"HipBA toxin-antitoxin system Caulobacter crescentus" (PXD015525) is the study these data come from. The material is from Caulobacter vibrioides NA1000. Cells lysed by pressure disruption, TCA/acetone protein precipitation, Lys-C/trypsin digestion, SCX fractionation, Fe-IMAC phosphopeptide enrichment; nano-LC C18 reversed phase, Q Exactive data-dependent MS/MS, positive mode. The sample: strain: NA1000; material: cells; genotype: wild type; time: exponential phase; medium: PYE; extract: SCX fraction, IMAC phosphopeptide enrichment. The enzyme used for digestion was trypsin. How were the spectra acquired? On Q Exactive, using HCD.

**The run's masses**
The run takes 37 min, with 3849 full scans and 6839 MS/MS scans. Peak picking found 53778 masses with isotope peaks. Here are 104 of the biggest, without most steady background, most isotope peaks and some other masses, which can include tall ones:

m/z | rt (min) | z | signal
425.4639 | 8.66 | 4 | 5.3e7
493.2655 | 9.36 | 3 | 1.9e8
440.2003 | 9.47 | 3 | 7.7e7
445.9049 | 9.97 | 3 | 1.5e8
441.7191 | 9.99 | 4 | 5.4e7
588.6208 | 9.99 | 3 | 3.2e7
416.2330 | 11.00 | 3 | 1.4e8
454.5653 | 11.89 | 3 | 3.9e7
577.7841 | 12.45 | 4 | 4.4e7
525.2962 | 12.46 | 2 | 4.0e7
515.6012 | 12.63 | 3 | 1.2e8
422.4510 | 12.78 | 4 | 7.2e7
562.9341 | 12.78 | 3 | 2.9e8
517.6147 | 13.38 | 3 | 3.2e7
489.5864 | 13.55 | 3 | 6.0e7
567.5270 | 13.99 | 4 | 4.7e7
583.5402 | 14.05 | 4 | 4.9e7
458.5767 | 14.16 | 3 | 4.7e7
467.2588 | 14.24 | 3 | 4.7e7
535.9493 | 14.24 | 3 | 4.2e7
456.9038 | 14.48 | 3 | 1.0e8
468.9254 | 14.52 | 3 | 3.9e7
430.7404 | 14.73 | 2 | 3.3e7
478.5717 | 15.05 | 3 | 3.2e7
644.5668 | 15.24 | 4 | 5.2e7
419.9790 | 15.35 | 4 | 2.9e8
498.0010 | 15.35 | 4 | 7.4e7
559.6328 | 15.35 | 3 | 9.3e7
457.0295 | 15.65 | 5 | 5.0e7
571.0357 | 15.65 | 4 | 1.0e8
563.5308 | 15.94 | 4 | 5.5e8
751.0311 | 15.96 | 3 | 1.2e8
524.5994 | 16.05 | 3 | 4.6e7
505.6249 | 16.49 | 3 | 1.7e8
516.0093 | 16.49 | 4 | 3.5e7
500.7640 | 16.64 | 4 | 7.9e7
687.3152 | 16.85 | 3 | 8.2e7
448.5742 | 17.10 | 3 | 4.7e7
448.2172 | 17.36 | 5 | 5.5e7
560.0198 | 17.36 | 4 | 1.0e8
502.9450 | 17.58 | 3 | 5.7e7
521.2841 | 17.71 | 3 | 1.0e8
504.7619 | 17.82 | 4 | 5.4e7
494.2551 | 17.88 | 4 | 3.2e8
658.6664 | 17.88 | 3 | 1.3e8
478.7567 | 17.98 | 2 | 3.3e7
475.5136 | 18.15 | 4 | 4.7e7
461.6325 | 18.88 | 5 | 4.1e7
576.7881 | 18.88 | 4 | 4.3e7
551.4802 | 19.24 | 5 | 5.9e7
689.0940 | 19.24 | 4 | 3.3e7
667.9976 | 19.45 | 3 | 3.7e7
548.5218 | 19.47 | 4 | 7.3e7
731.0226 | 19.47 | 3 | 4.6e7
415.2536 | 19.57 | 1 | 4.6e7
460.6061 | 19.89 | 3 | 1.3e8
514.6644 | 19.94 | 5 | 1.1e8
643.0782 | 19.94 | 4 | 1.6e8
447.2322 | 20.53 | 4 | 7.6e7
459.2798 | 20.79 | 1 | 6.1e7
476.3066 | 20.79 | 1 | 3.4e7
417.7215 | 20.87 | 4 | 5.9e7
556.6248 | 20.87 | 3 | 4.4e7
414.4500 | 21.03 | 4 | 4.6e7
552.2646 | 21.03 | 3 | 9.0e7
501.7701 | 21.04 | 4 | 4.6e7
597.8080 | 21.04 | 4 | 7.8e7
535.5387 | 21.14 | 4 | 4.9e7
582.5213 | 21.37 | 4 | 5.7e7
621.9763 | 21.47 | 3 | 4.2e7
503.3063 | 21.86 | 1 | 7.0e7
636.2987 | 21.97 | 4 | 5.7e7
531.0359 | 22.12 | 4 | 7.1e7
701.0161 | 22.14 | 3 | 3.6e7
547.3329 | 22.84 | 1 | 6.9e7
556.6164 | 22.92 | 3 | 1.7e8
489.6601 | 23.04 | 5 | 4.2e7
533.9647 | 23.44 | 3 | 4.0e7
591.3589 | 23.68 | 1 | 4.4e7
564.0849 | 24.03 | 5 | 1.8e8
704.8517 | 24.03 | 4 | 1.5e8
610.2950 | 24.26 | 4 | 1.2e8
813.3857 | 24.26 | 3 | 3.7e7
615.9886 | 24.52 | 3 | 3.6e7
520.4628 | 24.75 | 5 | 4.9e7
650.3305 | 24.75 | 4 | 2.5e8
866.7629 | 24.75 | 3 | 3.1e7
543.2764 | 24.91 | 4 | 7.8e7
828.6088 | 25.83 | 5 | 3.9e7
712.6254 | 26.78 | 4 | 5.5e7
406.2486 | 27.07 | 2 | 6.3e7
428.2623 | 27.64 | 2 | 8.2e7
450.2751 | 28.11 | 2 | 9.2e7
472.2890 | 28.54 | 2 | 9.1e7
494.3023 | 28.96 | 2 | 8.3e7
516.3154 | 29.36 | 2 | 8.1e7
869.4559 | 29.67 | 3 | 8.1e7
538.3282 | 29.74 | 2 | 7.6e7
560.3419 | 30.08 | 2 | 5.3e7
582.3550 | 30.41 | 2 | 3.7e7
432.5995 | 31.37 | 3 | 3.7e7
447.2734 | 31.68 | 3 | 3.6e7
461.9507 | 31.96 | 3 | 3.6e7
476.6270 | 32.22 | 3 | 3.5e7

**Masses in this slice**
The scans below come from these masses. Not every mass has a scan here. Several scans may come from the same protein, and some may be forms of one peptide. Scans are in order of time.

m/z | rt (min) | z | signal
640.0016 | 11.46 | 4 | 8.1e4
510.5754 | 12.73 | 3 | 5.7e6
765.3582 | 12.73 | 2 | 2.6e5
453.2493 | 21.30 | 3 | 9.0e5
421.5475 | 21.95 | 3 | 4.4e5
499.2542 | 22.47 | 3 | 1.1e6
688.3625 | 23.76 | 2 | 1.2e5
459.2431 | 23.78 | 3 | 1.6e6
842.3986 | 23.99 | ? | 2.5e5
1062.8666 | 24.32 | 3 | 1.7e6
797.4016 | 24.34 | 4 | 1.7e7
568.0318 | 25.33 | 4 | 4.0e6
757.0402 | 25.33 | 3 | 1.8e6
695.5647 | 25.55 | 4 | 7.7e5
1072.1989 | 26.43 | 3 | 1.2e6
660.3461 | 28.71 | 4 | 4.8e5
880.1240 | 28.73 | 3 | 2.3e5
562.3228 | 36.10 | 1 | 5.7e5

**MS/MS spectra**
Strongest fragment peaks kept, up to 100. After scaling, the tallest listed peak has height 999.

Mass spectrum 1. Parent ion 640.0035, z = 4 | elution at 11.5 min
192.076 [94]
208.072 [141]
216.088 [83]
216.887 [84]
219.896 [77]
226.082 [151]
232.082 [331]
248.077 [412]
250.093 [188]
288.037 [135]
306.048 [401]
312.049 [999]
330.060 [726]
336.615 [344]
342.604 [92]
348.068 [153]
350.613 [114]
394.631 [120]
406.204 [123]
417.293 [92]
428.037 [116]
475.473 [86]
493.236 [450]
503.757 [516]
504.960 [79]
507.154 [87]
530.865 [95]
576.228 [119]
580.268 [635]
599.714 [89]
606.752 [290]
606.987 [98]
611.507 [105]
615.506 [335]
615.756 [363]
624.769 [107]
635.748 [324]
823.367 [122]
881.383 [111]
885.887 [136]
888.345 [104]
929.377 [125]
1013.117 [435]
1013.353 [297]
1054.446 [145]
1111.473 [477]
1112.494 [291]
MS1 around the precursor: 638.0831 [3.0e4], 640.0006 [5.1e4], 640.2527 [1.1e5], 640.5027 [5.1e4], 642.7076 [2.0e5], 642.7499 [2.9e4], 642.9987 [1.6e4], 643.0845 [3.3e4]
Peptide call: HGS[Phospho]GSGHSSSYGQHGSGSGWSSSSGR
Est. probability: 40%
Other contenders: HGSGS[Phospho]GHSSSYGQHGSGSGWSSSSGR [35%]; HGSGSGHSSSY[Phospho]GQHGSGSGWSSSSGR [10%]
Protein: Hornerin (HRNR, Q86YZ3, Homo sapiens), a common contaminant, if the peptide is right
Peak labels for the leading candidate:
406.204	y4
493.236	y5
580.268	y6
823.367	y8
1054.446	y11
1111.473	y12
624.769	y13++
350.613	b7++
530.865	b16+++
615.506	p-H3PO4++++
635.748	p-NH3++++
615.756	p-H3PO4++++ isotope

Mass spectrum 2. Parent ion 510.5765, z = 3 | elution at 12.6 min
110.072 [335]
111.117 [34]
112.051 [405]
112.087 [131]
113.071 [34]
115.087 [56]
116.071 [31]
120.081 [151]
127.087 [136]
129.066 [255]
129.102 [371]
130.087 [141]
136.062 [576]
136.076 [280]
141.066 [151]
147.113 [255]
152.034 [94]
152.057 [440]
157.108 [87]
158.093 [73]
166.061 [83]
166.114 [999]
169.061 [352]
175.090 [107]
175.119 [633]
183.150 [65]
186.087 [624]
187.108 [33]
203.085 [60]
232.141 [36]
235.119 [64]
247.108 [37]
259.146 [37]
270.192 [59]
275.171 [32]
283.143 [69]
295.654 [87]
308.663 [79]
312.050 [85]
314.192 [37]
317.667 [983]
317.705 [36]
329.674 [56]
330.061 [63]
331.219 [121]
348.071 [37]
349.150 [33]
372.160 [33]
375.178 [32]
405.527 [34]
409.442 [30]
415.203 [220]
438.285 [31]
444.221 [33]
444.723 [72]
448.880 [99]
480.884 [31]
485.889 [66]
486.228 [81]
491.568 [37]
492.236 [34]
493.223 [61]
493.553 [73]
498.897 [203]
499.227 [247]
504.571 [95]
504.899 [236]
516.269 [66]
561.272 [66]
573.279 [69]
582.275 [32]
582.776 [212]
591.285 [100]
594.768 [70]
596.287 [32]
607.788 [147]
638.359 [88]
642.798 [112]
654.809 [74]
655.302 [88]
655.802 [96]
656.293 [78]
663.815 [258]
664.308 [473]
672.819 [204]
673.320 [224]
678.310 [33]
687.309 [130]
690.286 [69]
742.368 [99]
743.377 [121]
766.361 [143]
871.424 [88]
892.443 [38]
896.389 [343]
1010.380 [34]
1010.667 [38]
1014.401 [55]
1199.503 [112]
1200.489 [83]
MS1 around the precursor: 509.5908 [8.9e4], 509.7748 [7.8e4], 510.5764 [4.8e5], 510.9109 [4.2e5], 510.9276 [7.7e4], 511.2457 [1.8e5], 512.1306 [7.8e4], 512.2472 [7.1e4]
Peptide call: GQYFERDTSDRR
Est. probability: 99%
Other contenders: none close
Protein: Chemotaxis protein methyltransferase (CCNA_00444, A0A0H3C6W0)
Peak labels:
175.119	y1
331.219	y2
166.114	y2++
317.667	y5++
375.178	y6++
591.285	y9++
672.819	y10++
448.880	y10+++
491.568	y11+++
186.087	b2
349.150	b3
896.389	b7
499.227	b8++
1199.503	b10
678.310	b11++
157.108	y1-H2O
314.192	y2-NH3
308.663	y5-H2O++
444.221	y7-H2O++
582.275	y9-H2O++
582.776	y9-NH3++
663.815	y10-H2O++
664.308	y10-NH3++
169.061	b2-NH3
158.093	a2
504.571	p-H2O+++
504.899	p-NH3+++
596.287	YFER internal
112.087	imm R-NH3
120.081	imm F
136.076	imm Y
673.320	y10++ isotope

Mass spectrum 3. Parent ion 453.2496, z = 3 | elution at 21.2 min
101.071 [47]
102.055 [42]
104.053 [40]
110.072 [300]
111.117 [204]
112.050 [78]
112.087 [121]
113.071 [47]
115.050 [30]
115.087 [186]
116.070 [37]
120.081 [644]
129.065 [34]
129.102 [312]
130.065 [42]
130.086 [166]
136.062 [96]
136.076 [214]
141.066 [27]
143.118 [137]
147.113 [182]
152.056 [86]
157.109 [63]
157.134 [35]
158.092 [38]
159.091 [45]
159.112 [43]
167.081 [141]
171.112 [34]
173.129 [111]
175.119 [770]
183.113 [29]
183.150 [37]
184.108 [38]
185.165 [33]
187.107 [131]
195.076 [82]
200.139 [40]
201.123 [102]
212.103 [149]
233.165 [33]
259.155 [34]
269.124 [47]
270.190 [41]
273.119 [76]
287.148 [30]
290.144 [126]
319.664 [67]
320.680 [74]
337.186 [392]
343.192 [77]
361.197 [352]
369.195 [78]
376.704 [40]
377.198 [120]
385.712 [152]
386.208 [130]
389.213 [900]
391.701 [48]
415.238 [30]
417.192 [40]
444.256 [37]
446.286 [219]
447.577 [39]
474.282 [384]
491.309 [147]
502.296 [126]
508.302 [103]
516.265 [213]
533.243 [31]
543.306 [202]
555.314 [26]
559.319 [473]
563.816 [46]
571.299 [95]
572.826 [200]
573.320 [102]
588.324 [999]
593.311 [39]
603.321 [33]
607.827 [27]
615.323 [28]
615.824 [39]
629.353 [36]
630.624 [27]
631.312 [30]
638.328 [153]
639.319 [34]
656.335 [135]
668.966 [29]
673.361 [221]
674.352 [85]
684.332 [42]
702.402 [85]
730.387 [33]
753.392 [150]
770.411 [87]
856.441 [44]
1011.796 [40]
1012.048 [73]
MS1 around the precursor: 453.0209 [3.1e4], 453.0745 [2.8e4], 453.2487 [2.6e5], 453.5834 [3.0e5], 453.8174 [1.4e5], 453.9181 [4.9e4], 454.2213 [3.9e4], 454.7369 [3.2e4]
Peptide call: RFGLNPNGIVDR
Est. probability: 99%
Other contenders: none close
Protein: L,D-transpeptidase LdtD (ldtD, A0A0H3C6Z6)
Peak labels:
175.119	y1
290.144	y2
389.213	y3
502.296	y4
559.319	y5
673.361	y6
337.186	y6++
770.411	y7
385.712	y7++
361.197	b3
474.282	b4
588.324	b5
343.192	b6++
856.441	b8
157.109	y1-H2O
158.092	y1-NH3
273.119	y2-NH3
656.335	y6-NH3
753.392	y7-NH3
376.704	y7-H2O++
377.198	y7-NH3++
287.148	b2-NH3
571.299	b5-NH3
391.701	b7-NH3++
446.286	a4
447.577	p-NH3+++
143.118	GL-CO internal
171.112	GL internal
184.108	NP-CO internal
212.103	NP internal
269.124	PNG internal
112.087	imm R-NH3
120.081	imm F

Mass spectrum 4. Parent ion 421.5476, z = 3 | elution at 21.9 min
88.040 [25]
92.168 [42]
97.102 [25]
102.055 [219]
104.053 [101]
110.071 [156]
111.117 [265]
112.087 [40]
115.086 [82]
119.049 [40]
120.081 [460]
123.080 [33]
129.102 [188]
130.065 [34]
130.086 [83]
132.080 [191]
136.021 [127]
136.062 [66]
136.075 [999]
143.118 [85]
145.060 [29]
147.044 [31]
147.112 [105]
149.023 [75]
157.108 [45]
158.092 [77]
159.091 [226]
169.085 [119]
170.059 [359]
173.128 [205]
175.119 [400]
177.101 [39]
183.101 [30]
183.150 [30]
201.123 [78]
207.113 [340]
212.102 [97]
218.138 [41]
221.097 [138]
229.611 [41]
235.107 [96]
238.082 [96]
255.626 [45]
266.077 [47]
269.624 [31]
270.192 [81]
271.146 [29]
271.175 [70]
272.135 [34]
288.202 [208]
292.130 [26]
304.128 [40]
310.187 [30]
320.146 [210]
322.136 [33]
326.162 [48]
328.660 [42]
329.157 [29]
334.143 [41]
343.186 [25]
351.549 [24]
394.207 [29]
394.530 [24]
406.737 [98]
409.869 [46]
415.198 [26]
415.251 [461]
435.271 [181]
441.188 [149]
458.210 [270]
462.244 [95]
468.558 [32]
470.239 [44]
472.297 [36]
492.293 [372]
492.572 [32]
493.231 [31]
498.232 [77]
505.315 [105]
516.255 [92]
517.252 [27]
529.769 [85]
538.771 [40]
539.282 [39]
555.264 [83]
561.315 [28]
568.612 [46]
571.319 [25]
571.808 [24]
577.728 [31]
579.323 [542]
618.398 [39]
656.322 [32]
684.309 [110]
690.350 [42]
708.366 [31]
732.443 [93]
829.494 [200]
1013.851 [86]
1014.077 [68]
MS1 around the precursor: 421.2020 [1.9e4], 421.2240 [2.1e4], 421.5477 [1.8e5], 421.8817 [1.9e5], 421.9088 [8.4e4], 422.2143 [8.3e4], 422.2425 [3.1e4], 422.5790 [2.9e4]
Peptide call: WRDPESGFLR
Est. probability: 99%
Other contenders: none close
Protein: Cupin domain transcriptional regulator (CCNA_02073, A0A0H3C8W9)
Peak labels:
175.119	y1
288.202	y2
435.271	y3
218.138	y3++
492.293	y4
579.323	y5
708.366	y6
538.771	y9++
343.186	b2
458.210	b3
229.611	b3++
555.264	b4
684.309	b5
157.108	y1-H2O
158.092	y1-NH3
270.192	y2-H2O
271.175	y2-NH3
561.315	y5-H2O
690.350	y6-H2O
394.207	y7-H2O++
529.769	y9-H2O++
326.162	b2-NH3
441.188	b3-NH3
221.097	b3-NH3++
269.624	b4-NH3++
334.143	b5-NH3++
292.130	SGF internal
498.232	RDPE internal
88.040	imm D
102.055	imm E
112.087	imm R-NH3
120.081	imm F
159.091	imm W

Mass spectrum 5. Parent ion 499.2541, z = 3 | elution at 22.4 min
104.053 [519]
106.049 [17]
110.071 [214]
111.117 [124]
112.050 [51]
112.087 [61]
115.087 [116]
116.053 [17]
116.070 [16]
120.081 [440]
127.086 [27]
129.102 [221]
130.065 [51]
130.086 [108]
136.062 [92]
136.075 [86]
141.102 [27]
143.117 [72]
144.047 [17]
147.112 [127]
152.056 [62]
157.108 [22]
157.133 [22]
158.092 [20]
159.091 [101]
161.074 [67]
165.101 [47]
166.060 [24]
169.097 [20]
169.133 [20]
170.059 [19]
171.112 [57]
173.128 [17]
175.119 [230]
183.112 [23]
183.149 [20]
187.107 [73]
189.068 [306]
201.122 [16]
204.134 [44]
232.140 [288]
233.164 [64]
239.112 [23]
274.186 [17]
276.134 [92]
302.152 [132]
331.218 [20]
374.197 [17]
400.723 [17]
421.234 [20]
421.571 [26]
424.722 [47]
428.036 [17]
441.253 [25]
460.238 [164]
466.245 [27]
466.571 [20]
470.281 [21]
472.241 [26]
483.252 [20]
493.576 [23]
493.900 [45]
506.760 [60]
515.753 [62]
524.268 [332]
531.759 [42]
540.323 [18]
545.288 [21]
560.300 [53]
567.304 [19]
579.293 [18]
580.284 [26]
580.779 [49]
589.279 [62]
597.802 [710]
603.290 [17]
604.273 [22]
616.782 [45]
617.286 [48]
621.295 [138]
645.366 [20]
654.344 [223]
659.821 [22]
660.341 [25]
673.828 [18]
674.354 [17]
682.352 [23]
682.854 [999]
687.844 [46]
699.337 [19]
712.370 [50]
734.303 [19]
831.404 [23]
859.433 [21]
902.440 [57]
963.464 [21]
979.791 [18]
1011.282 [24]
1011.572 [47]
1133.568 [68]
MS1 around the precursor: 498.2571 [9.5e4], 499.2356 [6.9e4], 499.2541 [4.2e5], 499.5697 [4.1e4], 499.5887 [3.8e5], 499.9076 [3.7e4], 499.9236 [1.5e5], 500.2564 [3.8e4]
Peptide call: MGLFQAARPYEGR
Est. probability: 99%
Other contenders: none close
Protein: Glucan 1,4-beta-glucosidase (CCNA_00839, A0A0H3C7X7)
Peak labels:
175.119	y1
232.140	y2
621.295	y5
424.722	y7++
460.238	y8++
524.268	y9++
597.802	y10++
654.344	y11++
682.854	y12++
189.068	b2
302.152	b3
157.108	y1-H2O
158.092	y1-NH3
603.290	y5-H2O
604.273	y5-NH3
831.404	y7-NH3
902.440	y8-NH3
515.753	y9-NH3++
161.074	a2
493.576	p-NH3+++
143.117	GL-CO internal
171.112	GL internal
276.134	FQ internal
104.053	imm M
112.087	imm R-NH3
120.081	imm F
136.075	imm Y

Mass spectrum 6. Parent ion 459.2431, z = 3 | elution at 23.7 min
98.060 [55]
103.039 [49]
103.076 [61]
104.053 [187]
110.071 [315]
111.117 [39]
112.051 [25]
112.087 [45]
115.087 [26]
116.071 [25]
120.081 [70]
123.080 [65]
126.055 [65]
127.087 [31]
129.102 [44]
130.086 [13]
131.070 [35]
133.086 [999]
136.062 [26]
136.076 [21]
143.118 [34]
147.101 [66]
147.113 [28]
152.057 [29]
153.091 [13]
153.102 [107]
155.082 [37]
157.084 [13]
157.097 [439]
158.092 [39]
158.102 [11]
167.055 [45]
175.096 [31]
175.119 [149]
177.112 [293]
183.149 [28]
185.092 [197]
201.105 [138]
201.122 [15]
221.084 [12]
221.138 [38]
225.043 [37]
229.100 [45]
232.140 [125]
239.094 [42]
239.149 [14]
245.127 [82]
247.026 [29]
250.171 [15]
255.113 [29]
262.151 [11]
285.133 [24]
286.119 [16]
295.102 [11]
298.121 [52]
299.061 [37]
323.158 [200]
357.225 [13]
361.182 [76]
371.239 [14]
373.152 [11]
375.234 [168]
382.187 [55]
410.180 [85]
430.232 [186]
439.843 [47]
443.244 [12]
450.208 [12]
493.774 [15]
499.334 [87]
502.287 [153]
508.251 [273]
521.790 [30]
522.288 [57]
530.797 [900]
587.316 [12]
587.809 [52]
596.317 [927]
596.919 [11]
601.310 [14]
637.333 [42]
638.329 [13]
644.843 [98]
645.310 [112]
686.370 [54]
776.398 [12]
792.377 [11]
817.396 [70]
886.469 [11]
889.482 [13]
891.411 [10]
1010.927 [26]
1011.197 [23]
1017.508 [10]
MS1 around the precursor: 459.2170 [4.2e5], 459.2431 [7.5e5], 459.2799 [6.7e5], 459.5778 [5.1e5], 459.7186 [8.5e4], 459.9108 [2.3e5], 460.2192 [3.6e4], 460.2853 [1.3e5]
Peptide call: SPMGPIRFDISR
Est. probability: 99%
Other contenders: none close
Protein: Outer membrane protein assembly factor BamA (bamA, A0A0H3C9L0)
Peak labels:
175.119	y1
262.151	y2
375.234	y3
637.333	y5
502.287	y8++
530.797	y9++
596.317	y10++
644.843	y11++
430.232	y11+++
185.092	b2
373.152	b4
601.310	b11++
158.092	y1-NH3
245.127	y2-NH3
357.225	y3-H2O
776.398	y6-NH3
889.482	y7-NH3
493.774	y8-NH3++
521.790	y9-H2O++
522.288	y9-NH3++
587.316	y10-H2O++
587.809	y10-NH3++
298.121	b3-H2O
157.097	a2
127.087	GP-CO internal
155.082	GP internal
201.105	PM-CO internal
201.122	IS internal
229.100	PM internal
286.119	PMG internal
104.053	imm M
112.087	imm R-NH3
120.081	imm F
158.102	a2 isotope

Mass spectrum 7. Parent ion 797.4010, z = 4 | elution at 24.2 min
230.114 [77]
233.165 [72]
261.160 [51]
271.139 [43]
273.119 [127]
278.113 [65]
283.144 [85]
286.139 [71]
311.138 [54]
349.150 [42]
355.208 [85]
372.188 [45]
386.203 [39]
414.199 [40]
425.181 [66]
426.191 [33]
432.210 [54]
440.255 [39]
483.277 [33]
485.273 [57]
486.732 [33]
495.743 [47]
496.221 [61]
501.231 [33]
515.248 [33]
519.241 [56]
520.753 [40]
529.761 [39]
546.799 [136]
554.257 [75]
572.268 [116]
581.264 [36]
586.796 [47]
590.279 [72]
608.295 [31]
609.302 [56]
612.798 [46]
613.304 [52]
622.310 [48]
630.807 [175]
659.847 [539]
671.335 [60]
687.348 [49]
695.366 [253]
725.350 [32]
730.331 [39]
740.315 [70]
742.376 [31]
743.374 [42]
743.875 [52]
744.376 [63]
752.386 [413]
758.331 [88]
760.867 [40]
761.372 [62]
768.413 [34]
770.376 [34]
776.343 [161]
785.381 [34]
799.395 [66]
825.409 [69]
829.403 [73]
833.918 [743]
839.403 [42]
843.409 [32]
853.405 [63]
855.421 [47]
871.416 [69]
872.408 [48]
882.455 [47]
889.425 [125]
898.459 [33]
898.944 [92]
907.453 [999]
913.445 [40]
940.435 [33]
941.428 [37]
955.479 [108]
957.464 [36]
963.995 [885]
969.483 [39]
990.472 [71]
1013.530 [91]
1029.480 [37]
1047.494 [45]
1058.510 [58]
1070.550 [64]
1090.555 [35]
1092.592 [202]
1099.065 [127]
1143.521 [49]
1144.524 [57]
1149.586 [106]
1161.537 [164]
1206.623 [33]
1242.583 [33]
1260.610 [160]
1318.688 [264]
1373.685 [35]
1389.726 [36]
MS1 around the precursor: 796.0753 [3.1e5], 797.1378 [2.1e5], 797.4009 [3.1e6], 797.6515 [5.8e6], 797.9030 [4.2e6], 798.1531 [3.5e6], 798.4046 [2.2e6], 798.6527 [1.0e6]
Peptide call: TTTQSAGEITGNVLFYNAPEPLNREQHAK
Est. probability: 99%
Other contenders: none close
Protein: SapC surface layer protein (CCNA_00215, A0A0H3C4Q7)
Peak labels:
355.208	y3
768.413	y6
882.455	y7
1092.592	y9
546.799	y9++
1318.688	y11
659.847	y11++
1389.726	y12
695.366	y12++
752.386	y13++
833.918	y14++
907.453	y15++
963.995	y16++
1013.530	y17++
1070.550	y18++
1099.065	y19++
1149.586	y20++
432.210	b4
519.241	b5
590.279	b6
776.343	b8
889.425	b9
990.472	b10
1047.494	b11
1161.537	b12
1260.610	b13
1373.685	b14
743.374	y13-H2O++
743.875	y13-NH3++
825.409	y14-NH3++
898.944	y15-NH3++
955.479	y16-NH3++
1090.555	y19-NH3++
286.139	b3-H2O
414.199	b4-H2O
501.231	b5-H2O
572.268	b6-H2O
758.331	b8-H2O
871.416	b9-H2O
872.408	b9-NH3
1029.480	b11-H2O
1143.521	b12-H2O
230.114	TQ internal
233.165	LF-CO internal
261.160	LF internal
271.139	GNV internal
273.119	TGN internal
278.113	YN internal
283.144	FY-CO internal
311.138	FY internal
349.150	YNA internal
372.188	TGNV internal
386.203	ITGN internal
425.181	FYN internal
496.221	FYNA internal
744.376	y13-NH3++ isotope
1144.524	b12-H2O isotope

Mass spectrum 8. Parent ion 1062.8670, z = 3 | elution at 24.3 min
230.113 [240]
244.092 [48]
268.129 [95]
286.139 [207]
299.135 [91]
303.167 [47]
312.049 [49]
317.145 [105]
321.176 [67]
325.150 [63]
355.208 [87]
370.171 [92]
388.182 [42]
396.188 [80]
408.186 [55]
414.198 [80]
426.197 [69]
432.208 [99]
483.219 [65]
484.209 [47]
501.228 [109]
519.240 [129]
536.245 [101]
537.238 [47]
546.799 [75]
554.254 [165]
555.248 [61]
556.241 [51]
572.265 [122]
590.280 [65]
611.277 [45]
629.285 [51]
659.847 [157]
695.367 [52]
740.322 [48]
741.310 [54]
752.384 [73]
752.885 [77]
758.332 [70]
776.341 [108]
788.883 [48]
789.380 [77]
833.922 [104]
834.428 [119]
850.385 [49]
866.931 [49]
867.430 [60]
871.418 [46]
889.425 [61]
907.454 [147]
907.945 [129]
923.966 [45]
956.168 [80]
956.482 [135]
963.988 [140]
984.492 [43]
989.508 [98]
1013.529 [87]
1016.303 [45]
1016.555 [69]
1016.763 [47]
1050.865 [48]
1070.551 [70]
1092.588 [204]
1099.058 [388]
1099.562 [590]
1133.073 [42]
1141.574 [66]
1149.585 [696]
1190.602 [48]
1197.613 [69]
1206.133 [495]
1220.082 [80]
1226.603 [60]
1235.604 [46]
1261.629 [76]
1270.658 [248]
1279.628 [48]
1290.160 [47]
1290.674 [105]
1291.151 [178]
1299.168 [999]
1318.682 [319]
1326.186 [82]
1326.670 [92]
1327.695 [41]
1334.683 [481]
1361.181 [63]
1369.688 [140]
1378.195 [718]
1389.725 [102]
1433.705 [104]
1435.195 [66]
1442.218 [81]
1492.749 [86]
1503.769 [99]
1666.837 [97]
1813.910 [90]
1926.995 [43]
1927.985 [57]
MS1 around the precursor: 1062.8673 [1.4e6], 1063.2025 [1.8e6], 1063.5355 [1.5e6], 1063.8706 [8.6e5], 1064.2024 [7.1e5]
Same neutral mass as scan 7, in a different charge state and at about the same time. The peaks in common include that scan's y13++, y14++, y15++, y16++, y17++, y18++, y19++ and y20++.
Peptide call: TTTQSAGEITGNVLFYNAPEPLNREQHAK
Est. probability: 99%
Other contenders: none close
Protein: SapC surface layer protein (CCNA_00215, A0A0H3C4Q7)
Peak labels:
355.208	y3
1092.588	y9
546.799	y9++
1318.682	y11
659.847	y11++
1389.725	y12
695.367	y12++
1503.769	y13
752.384	y13++
1666.837	y14
833.922	y14++
1813.910	y15
907.454	y15++
1926.995	y16
963.988	y16++
1013.529	y17++
1070.551	y18++
1099.058	y19++
1149.585	y20++
1206.133	y21++
1270.658	y22++
1299.168	y23++
1334.683	y24++
1378.195	y25++
1442.218	y26++
1492.749	y27++
432.208	b4
519.240	b5
590.280	b6
776.341	b8
889.425	b9
1197.613	y21-NH3++
1261.629	y22-H2O++
1290.160	y23-H2O++
1326.186	y24-NH3++
1369.688	y25-NH3++
1433.705	y26-NH3++
286.139	b3-H2O
414.198	b4-H2O
501.228	b5-H2O
572.265	b6-H2O
629.285	b7-H2O
758.332	b8-H2O
871.418	b9-H2O
1279.628	b24-NH3++
230.113	TQ internal
299.135	TQS-H2O internal
317.145	TQS internal
388.182	TQSA internal
752.885	y13++ isotope
834.428	y14++ isotope
1099.562	y19++ isotope
1927.985	y16 isotope

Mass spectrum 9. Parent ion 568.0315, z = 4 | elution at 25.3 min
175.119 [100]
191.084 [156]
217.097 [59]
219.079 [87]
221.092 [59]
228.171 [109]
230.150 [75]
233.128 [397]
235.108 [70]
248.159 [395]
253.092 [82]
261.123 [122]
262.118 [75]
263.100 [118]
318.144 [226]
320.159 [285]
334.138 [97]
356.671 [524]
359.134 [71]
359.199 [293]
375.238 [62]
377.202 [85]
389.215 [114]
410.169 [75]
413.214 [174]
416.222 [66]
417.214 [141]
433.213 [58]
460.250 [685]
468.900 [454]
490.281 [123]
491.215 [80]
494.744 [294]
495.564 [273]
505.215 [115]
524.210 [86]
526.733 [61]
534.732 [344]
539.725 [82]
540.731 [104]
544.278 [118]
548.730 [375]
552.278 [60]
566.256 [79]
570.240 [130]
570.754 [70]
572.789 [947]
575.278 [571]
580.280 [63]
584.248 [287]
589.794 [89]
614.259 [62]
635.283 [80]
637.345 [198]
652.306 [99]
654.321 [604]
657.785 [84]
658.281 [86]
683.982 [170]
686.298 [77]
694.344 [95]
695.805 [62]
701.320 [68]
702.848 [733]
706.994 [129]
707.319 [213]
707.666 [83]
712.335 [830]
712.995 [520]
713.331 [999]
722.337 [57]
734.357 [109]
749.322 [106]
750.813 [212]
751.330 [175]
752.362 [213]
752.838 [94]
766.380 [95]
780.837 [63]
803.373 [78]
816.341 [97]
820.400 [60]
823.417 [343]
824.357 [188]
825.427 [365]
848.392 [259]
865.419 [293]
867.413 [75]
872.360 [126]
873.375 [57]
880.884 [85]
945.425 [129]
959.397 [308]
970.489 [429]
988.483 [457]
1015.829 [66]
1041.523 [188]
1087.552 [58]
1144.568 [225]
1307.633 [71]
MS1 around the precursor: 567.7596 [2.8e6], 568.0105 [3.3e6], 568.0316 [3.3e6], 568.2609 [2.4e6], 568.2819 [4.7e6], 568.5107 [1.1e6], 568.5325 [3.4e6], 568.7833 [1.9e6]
Peptide call: VKFDFNNPYGVYLHDTPSR
Est. probability: 99%
Other contenders: none close
Protein: L,D-transpeptidase LdtD (ldtD, A0A0H3C6Z6)
Peak labels:
175.119	y1
359.199	y3
460.250	y4
575.278	y5
712.335	y6
356.671	y6++
825.427	y7
413.214	y7++
988.483	y8
494.744	y8++
1087.552	y9
544.278	y9++
1144.568	y10
572.789	y10++
1307.633	y11
654.321	y11++
702.848	y12++
468.900	y12+++
228.171	b2
375.238	b3
865.419	b7
433.213	b7++
848.392	b7-NH3
221.092	YG internal
233.128	PY-CO internal
235.108	FD-CO internal
253.092	HD internal
261.123	PY internal
262.118	FN internal
263.100	FD internal
318.144	PYG internal
320.159	YGV internal
410.169	FDF internal
417.214	PYGV internal
524.210	FDFN internal
Likely interfering peptide: MSGNGREWGDHAFGEFLETK [z=4] - b2 219.079, y2 248.159, y3 377.202, y7 823.417, y8 970.489, y9 1041.523

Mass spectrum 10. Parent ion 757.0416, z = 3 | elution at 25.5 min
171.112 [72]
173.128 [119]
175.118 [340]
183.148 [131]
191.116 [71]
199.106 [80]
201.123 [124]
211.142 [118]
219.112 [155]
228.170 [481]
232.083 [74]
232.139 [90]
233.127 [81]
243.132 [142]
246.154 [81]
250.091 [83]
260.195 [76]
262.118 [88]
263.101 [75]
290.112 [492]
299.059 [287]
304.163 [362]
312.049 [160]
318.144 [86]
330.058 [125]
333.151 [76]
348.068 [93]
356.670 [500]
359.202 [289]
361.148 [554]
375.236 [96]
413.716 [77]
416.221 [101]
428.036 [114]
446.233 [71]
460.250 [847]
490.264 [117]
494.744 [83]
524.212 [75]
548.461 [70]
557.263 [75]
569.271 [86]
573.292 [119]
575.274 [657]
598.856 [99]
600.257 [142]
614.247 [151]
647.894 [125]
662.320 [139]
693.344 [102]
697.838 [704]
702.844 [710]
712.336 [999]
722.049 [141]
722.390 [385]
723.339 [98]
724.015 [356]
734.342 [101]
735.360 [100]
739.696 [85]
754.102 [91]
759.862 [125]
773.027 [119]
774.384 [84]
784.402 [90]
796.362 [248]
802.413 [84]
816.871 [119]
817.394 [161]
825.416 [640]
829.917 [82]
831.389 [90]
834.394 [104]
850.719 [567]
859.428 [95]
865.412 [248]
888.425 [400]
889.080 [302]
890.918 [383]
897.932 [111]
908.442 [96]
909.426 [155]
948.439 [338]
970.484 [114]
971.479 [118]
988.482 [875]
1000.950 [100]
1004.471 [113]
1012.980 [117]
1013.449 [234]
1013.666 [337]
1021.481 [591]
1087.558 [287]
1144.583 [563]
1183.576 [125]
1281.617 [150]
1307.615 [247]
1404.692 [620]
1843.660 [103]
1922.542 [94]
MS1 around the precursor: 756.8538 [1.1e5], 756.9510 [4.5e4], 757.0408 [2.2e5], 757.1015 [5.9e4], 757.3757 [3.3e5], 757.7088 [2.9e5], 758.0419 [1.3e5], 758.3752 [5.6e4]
Same neutral mass as scan 9, in a different charge state and at about the same time. Recurring here: scan 9's y6++, y7, y8, y8++, y9, y10, y11 and y12++.
Peptide call: VKFDFNNPYGVYLHDTPSR
Est. probability: 99%
Other contenders: none close
Protein: L,D-transpeptidase LdtD (ldtD, A0A0H3C6Z6)
Peak labels:
175.118	y1
359.202	y3
460.250	y4
575.274	y5
712.336	y6
356.670	y6++
825.416	y7
988.482	y8
494.744	y8++
1087.558	y9
1144.583	y10
1307.615	y11
1404.692	y12
702.844	y12++
759.862	y13++
1021.481	y17++
724.015	y18+++
228.170	b2
375.236	b3
490.264	b4
865.412	b7
1281.617	b11
1004.471	b17++
557.263	y5-H2O
970.484	y8-H2O
211.142	b2-NH3
734.342	b6-NH3
171.112	TP-CO internal
199.106	TP internal
262.118	FN internal
263.101	FD internal
318.144	PYG internal
524.212	FDFN internal
971.479	y8-H2O isotope

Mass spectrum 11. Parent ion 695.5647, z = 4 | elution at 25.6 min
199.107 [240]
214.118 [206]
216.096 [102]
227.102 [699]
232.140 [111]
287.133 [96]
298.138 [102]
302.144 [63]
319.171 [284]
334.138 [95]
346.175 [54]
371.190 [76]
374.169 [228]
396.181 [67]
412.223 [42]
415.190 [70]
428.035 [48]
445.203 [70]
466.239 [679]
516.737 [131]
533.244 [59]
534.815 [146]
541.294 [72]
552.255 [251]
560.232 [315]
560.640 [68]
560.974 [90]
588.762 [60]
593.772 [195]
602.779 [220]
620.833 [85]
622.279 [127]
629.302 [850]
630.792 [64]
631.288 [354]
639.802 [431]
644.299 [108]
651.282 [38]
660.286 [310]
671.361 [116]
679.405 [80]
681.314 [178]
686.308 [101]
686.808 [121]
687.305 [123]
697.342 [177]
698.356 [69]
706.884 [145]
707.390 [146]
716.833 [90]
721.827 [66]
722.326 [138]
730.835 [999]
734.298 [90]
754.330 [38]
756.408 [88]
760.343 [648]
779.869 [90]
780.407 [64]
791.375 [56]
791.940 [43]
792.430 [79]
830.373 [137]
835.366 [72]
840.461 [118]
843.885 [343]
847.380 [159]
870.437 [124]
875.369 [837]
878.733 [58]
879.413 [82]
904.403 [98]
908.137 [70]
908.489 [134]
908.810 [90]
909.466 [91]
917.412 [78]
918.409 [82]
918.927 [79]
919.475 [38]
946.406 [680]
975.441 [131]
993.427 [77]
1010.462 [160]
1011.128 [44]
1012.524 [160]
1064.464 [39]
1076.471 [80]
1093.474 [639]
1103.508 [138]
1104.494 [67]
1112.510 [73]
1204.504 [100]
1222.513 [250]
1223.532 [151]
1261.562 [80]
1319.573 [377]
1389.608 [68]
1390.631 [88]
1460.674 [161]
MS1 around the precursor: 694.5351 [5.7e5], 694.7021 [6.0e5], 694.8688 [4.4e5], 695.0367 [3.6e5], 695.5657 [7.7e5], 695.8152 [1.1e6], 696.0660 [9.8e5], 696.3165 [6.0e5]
Peptide call: NVMDHHLGAGATGQAPEFADMYFSGR
Est. probability: 99%
Other contenders: none close
Protein: BetA-family choline dehydrogenase (CCNA_01706, A0A0H3C822)
Peak labels:
232.140	y2
319.171	y3
466.239	y4
629.302	y5
760.343	y6
875.369	y7
946.406	y8
1093.474	y9
1222.513	y10
1319.573	y11
660.286	y11++
214.118	b2
734.298	b6
847.380	b7
904.403	b8
302.144	b8+++
975.441	b9
516.737	b10++
1103.508	b11
552.255	b11++
602.779	b12++
1261.562	b13
631.288	b13++
1389.608	b14
1460.674	b15
730.835	b15++
843.885	b17++
917.412	b18++
1010.462	b20++
1204.504	y10-H2O
651.282	y11-H2O++
415.190	b7-H2O++
593.772	b12-H2O++
622.279	b13-H2O++
686.308	b14-H2O++
686.808	b14-NH3++
721.827	b15-H2O++
722.326	b15-NH3++
835.366	b17-NH3++
199.107	PE-CO internal
227.102	PE internal
287.133	TGQ internal
298.138	APE internal
334.138	FAD internal
374.169	PEF internal
560.232	PEFAD internal
687.305	b14-NH3++ isotope

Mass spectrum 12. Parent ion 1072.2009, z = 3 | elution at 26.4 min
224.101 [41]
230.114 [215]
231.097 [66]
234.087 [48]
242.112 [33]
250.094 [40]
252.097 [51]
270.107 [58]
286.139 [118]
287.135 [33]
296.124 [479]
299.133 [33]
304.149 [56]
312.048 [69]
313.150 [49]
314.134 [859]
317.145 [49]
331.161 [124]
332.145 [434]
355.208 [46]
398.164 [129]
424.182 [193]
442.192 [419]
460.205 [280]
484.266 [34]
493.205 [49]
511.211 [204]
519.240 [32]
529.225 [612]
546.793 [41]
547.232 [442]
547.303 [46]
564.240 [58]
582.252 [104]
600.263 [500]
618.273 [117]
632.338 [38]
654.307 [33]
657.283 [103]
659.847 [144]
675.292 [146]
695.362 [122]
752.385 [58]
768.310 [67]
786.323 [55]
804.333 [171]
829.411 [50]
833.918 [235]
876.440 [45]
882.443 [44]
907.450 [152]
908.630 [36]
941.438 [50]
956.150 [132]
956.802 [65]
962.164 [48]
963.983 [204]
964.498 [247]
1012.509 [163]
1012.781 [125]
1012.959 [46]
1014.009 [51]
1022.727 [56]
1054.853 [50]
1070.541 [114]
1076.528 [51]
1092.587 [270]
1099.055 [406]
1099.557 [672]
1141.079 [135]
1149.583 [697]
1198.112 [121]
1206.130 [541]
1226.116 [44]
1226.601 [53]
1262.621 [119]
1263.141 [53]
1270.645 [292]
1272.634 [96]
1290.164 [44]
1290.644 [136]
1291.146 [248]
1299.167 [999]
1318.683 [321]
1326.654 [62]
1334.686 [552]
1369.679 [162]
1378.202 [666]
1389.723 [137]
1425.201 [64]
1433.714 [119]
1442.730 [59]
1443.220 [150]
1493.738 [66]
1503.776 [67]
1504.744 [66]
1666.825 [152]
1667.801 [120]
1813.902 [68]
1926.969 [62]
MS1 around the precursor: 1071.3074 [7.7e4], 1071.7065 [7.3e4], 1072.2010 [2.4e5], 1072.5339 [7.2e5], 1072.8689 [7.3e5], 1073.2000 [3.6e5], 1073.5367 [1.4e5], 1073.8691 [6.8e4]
Relative to scan 8, the neutral mass is about 28.00 Da heavier. Recurring here: that scan's y18++, y19++, y20++, y21++, y22++, y23++, y24++ and y25++. Shifted by that mass: scan 8's b4 to 460.205, b5 to 547.232, b6 to 618.273, b8 to 804.333.
Peptide call: [Formyl]-TTTQSAGEITGNVLFYNAPEPLNREQHAK
Est. probability: 90%
Other contenders: none close
Protein: SapC surface layer protein (CCNA_00215, A0A0H3C4Q7)
Peak labels:
355.208	y3
882.443	y7
1092.587	y9
546.793	y9++
1318.683	y11
659.847	y11++
1389.723	y12
695.362	y12++
1503.776	y13
752.385	y13++
1666.825	y14
833.918	y14++
1813.902	y15
907.450	y15++
1926.969	y16
963.983	y16++
1070.541	y18++
1099.055	y19++
1149.583	y20++
1206.130	y21++
1270.645	y22++
1299.167	y23++
1334.686	y24++
1378.202	y25++
231.097	b2
332.145	b3
460.205	b4
547.232	b5
618.273	b6
675.292	b7
804.333	b8
1141.079	y20-NH3++
1290.164	y23-H2O++
1290.644	y23-NH3++
1369.679	y25-NH3++
1433.714	y26-NH3++
314.134	b3-H2O
442.192	b4-H2O
529.225	b5-H2O
600.263	b6-H2O
657.283	b7-H2O
786.323	b8-H2O
304.149	a3
519.240	a5
230.114	TQ internal
287.135	QSA internal
299.133	TQS-H2O internal
313.150	TTQ-H2O internal
317.145	TQS internal
331.161	TTQ internal
1099.557	y19++ isotope
1291.146	y23-NH3++ isotope

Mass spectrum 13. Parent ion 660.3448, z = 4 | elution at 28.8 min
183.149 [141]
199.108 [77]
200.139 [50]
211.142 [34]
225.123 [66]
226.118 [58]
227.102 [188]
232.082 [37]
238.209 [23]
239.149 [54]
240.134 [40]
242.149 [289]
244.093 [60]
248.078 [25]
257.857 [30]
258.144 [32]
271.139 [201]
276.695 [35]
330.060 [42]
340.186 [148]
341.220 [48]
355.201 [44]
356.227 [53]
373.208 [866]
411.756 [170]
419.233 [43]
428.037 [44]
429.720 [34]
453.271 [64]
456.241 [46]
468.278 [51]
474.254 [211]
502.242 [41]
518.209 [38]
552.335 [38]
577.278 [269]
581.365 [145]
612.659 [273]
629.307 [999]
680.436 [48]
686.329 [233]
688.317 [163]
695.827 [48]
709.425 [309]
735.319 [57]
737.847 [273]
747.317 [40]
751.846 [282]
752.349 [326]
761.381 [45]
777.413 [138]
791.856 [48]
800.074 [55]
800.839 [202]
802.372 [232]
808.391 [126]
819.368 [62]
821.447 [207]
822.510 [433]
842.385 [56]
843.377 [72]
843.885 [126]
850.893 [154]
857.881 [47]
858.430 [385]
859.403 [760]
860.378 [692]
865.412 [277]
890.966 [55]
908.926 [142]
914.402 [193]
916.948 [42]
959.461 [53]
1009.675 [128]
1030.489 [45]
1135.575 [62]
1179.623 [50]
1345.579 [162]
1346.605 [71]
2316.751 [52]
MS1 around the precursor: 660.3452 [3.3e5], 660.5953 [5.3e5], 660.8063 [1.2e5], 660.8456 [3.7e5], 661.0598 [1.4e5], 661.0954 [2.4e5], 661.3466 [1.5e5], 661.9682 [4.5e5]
Peptide call: LQKPIELVNEVMRDDPTWTPEK
Est. probability: 99%
Other contenders: none close
Protein: L,D-transpeptidase LdtD (ldtD, A0A0H3C6Z6)
Peak labels:
373.208	y3
474.254	y4
761.381	y6
858.430	y7
429.720	y7++
688.317	y11++
737.847	y12++
802.372	y13++
859.403	y14++
908.926	y15++
242.149	b2
709.425	b6
822.510	b7
411.756	b7++
890.966	b15++
258.144	y2-H2O
355.201	y3-H2O
456.241	y4-H2O
225.123	b2-NH3
340.186	PIE internal
453.271	PIEL internal
468.278	KPIE internal
502.242	VMRD internal
552.335	PIELV internal

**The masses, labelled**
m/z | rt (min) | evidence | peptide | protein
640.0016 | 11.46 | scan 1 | HGS[Phospho]GSGHSSSYGQHGSGSGWSSSSGR (only a guess) | HRNR of Homo sapiens, a contaminant, if the peptide is right
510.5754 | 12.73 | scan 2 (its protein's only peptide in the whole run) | GQYFERDTSDRR | Chemotaxis protein methyltransferase (A0A0H3C6W0) (rests on one peptide)
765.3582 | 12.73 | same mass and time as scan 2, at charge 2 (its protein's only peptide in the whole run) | GQYFERDTSDRR | Chemotaxis protein methyltransferase (A0A0H3C6W0) (rests on one peptide)
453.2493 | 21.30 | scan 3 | RFGLNPNGIVDR | ldtD
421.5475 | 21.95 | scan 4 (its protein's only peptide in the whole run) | WRDPESGFLR | Cupin domain transcriptional regulator (A0A0H3C8W9) (rests on one peptide)
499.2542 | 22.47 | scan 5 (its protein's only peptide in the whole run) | MGLFQAARPYEGR | Glucan 1,4-beta-glucosidase (A0A0H3C7X7) (rests on one peptide)
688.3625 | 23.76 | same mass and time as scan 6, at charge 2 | SPMGPIRFDISR | bamA
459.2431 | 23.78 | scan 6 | SPMGPIRFDISR | bamA
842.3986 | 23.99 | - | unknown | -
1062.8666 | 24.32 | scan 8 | TTTQSAGEITGNVLFYNAPEPLNREQHAK | SapC surface layer protein (A0A0H3C4Q7)
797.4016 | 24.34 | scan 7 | TTTQSAGEITGNVLFYNAPEPLNREQHAK | SapC surface layer protein (A0A0H3C4Q7)
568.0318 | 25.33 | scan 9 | VKFDFNNPYGVYLHDTPSR | ldtD
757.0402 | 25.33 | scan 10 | VKFDFNNPYGVYLHDTPSR | ldtD
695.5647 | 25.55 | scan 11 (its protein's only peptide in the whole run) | NVMDHHLGAGATGQAPEFADMYFSGR | BetA-family choline dehydrogenase (A0A0H3C822) (rests on one peptide)
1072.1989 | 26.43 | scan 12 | [Formyl]-TTTQSAGEITGNVLFYNAPEPLNREQHAK | SapC surface layer protein (A0A0H3C4Q7)
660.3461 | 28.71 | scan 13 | LQKPIELVNEVMRDDPTWTPEK | ldtD
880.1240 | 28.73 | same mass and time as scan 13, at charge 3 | LQKPIELVNEVMRDDPTWTPEK | ldtD
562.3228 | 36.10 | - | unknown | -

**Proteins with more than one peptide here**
- Scans 3, 9, 10 and 13: 3 peptides of L,D-transpeptidase LdtD (ldtD, A0A0H3C6Z6). These scans cover residues 243-254, 390-408 and 425-446 of its 502 residues.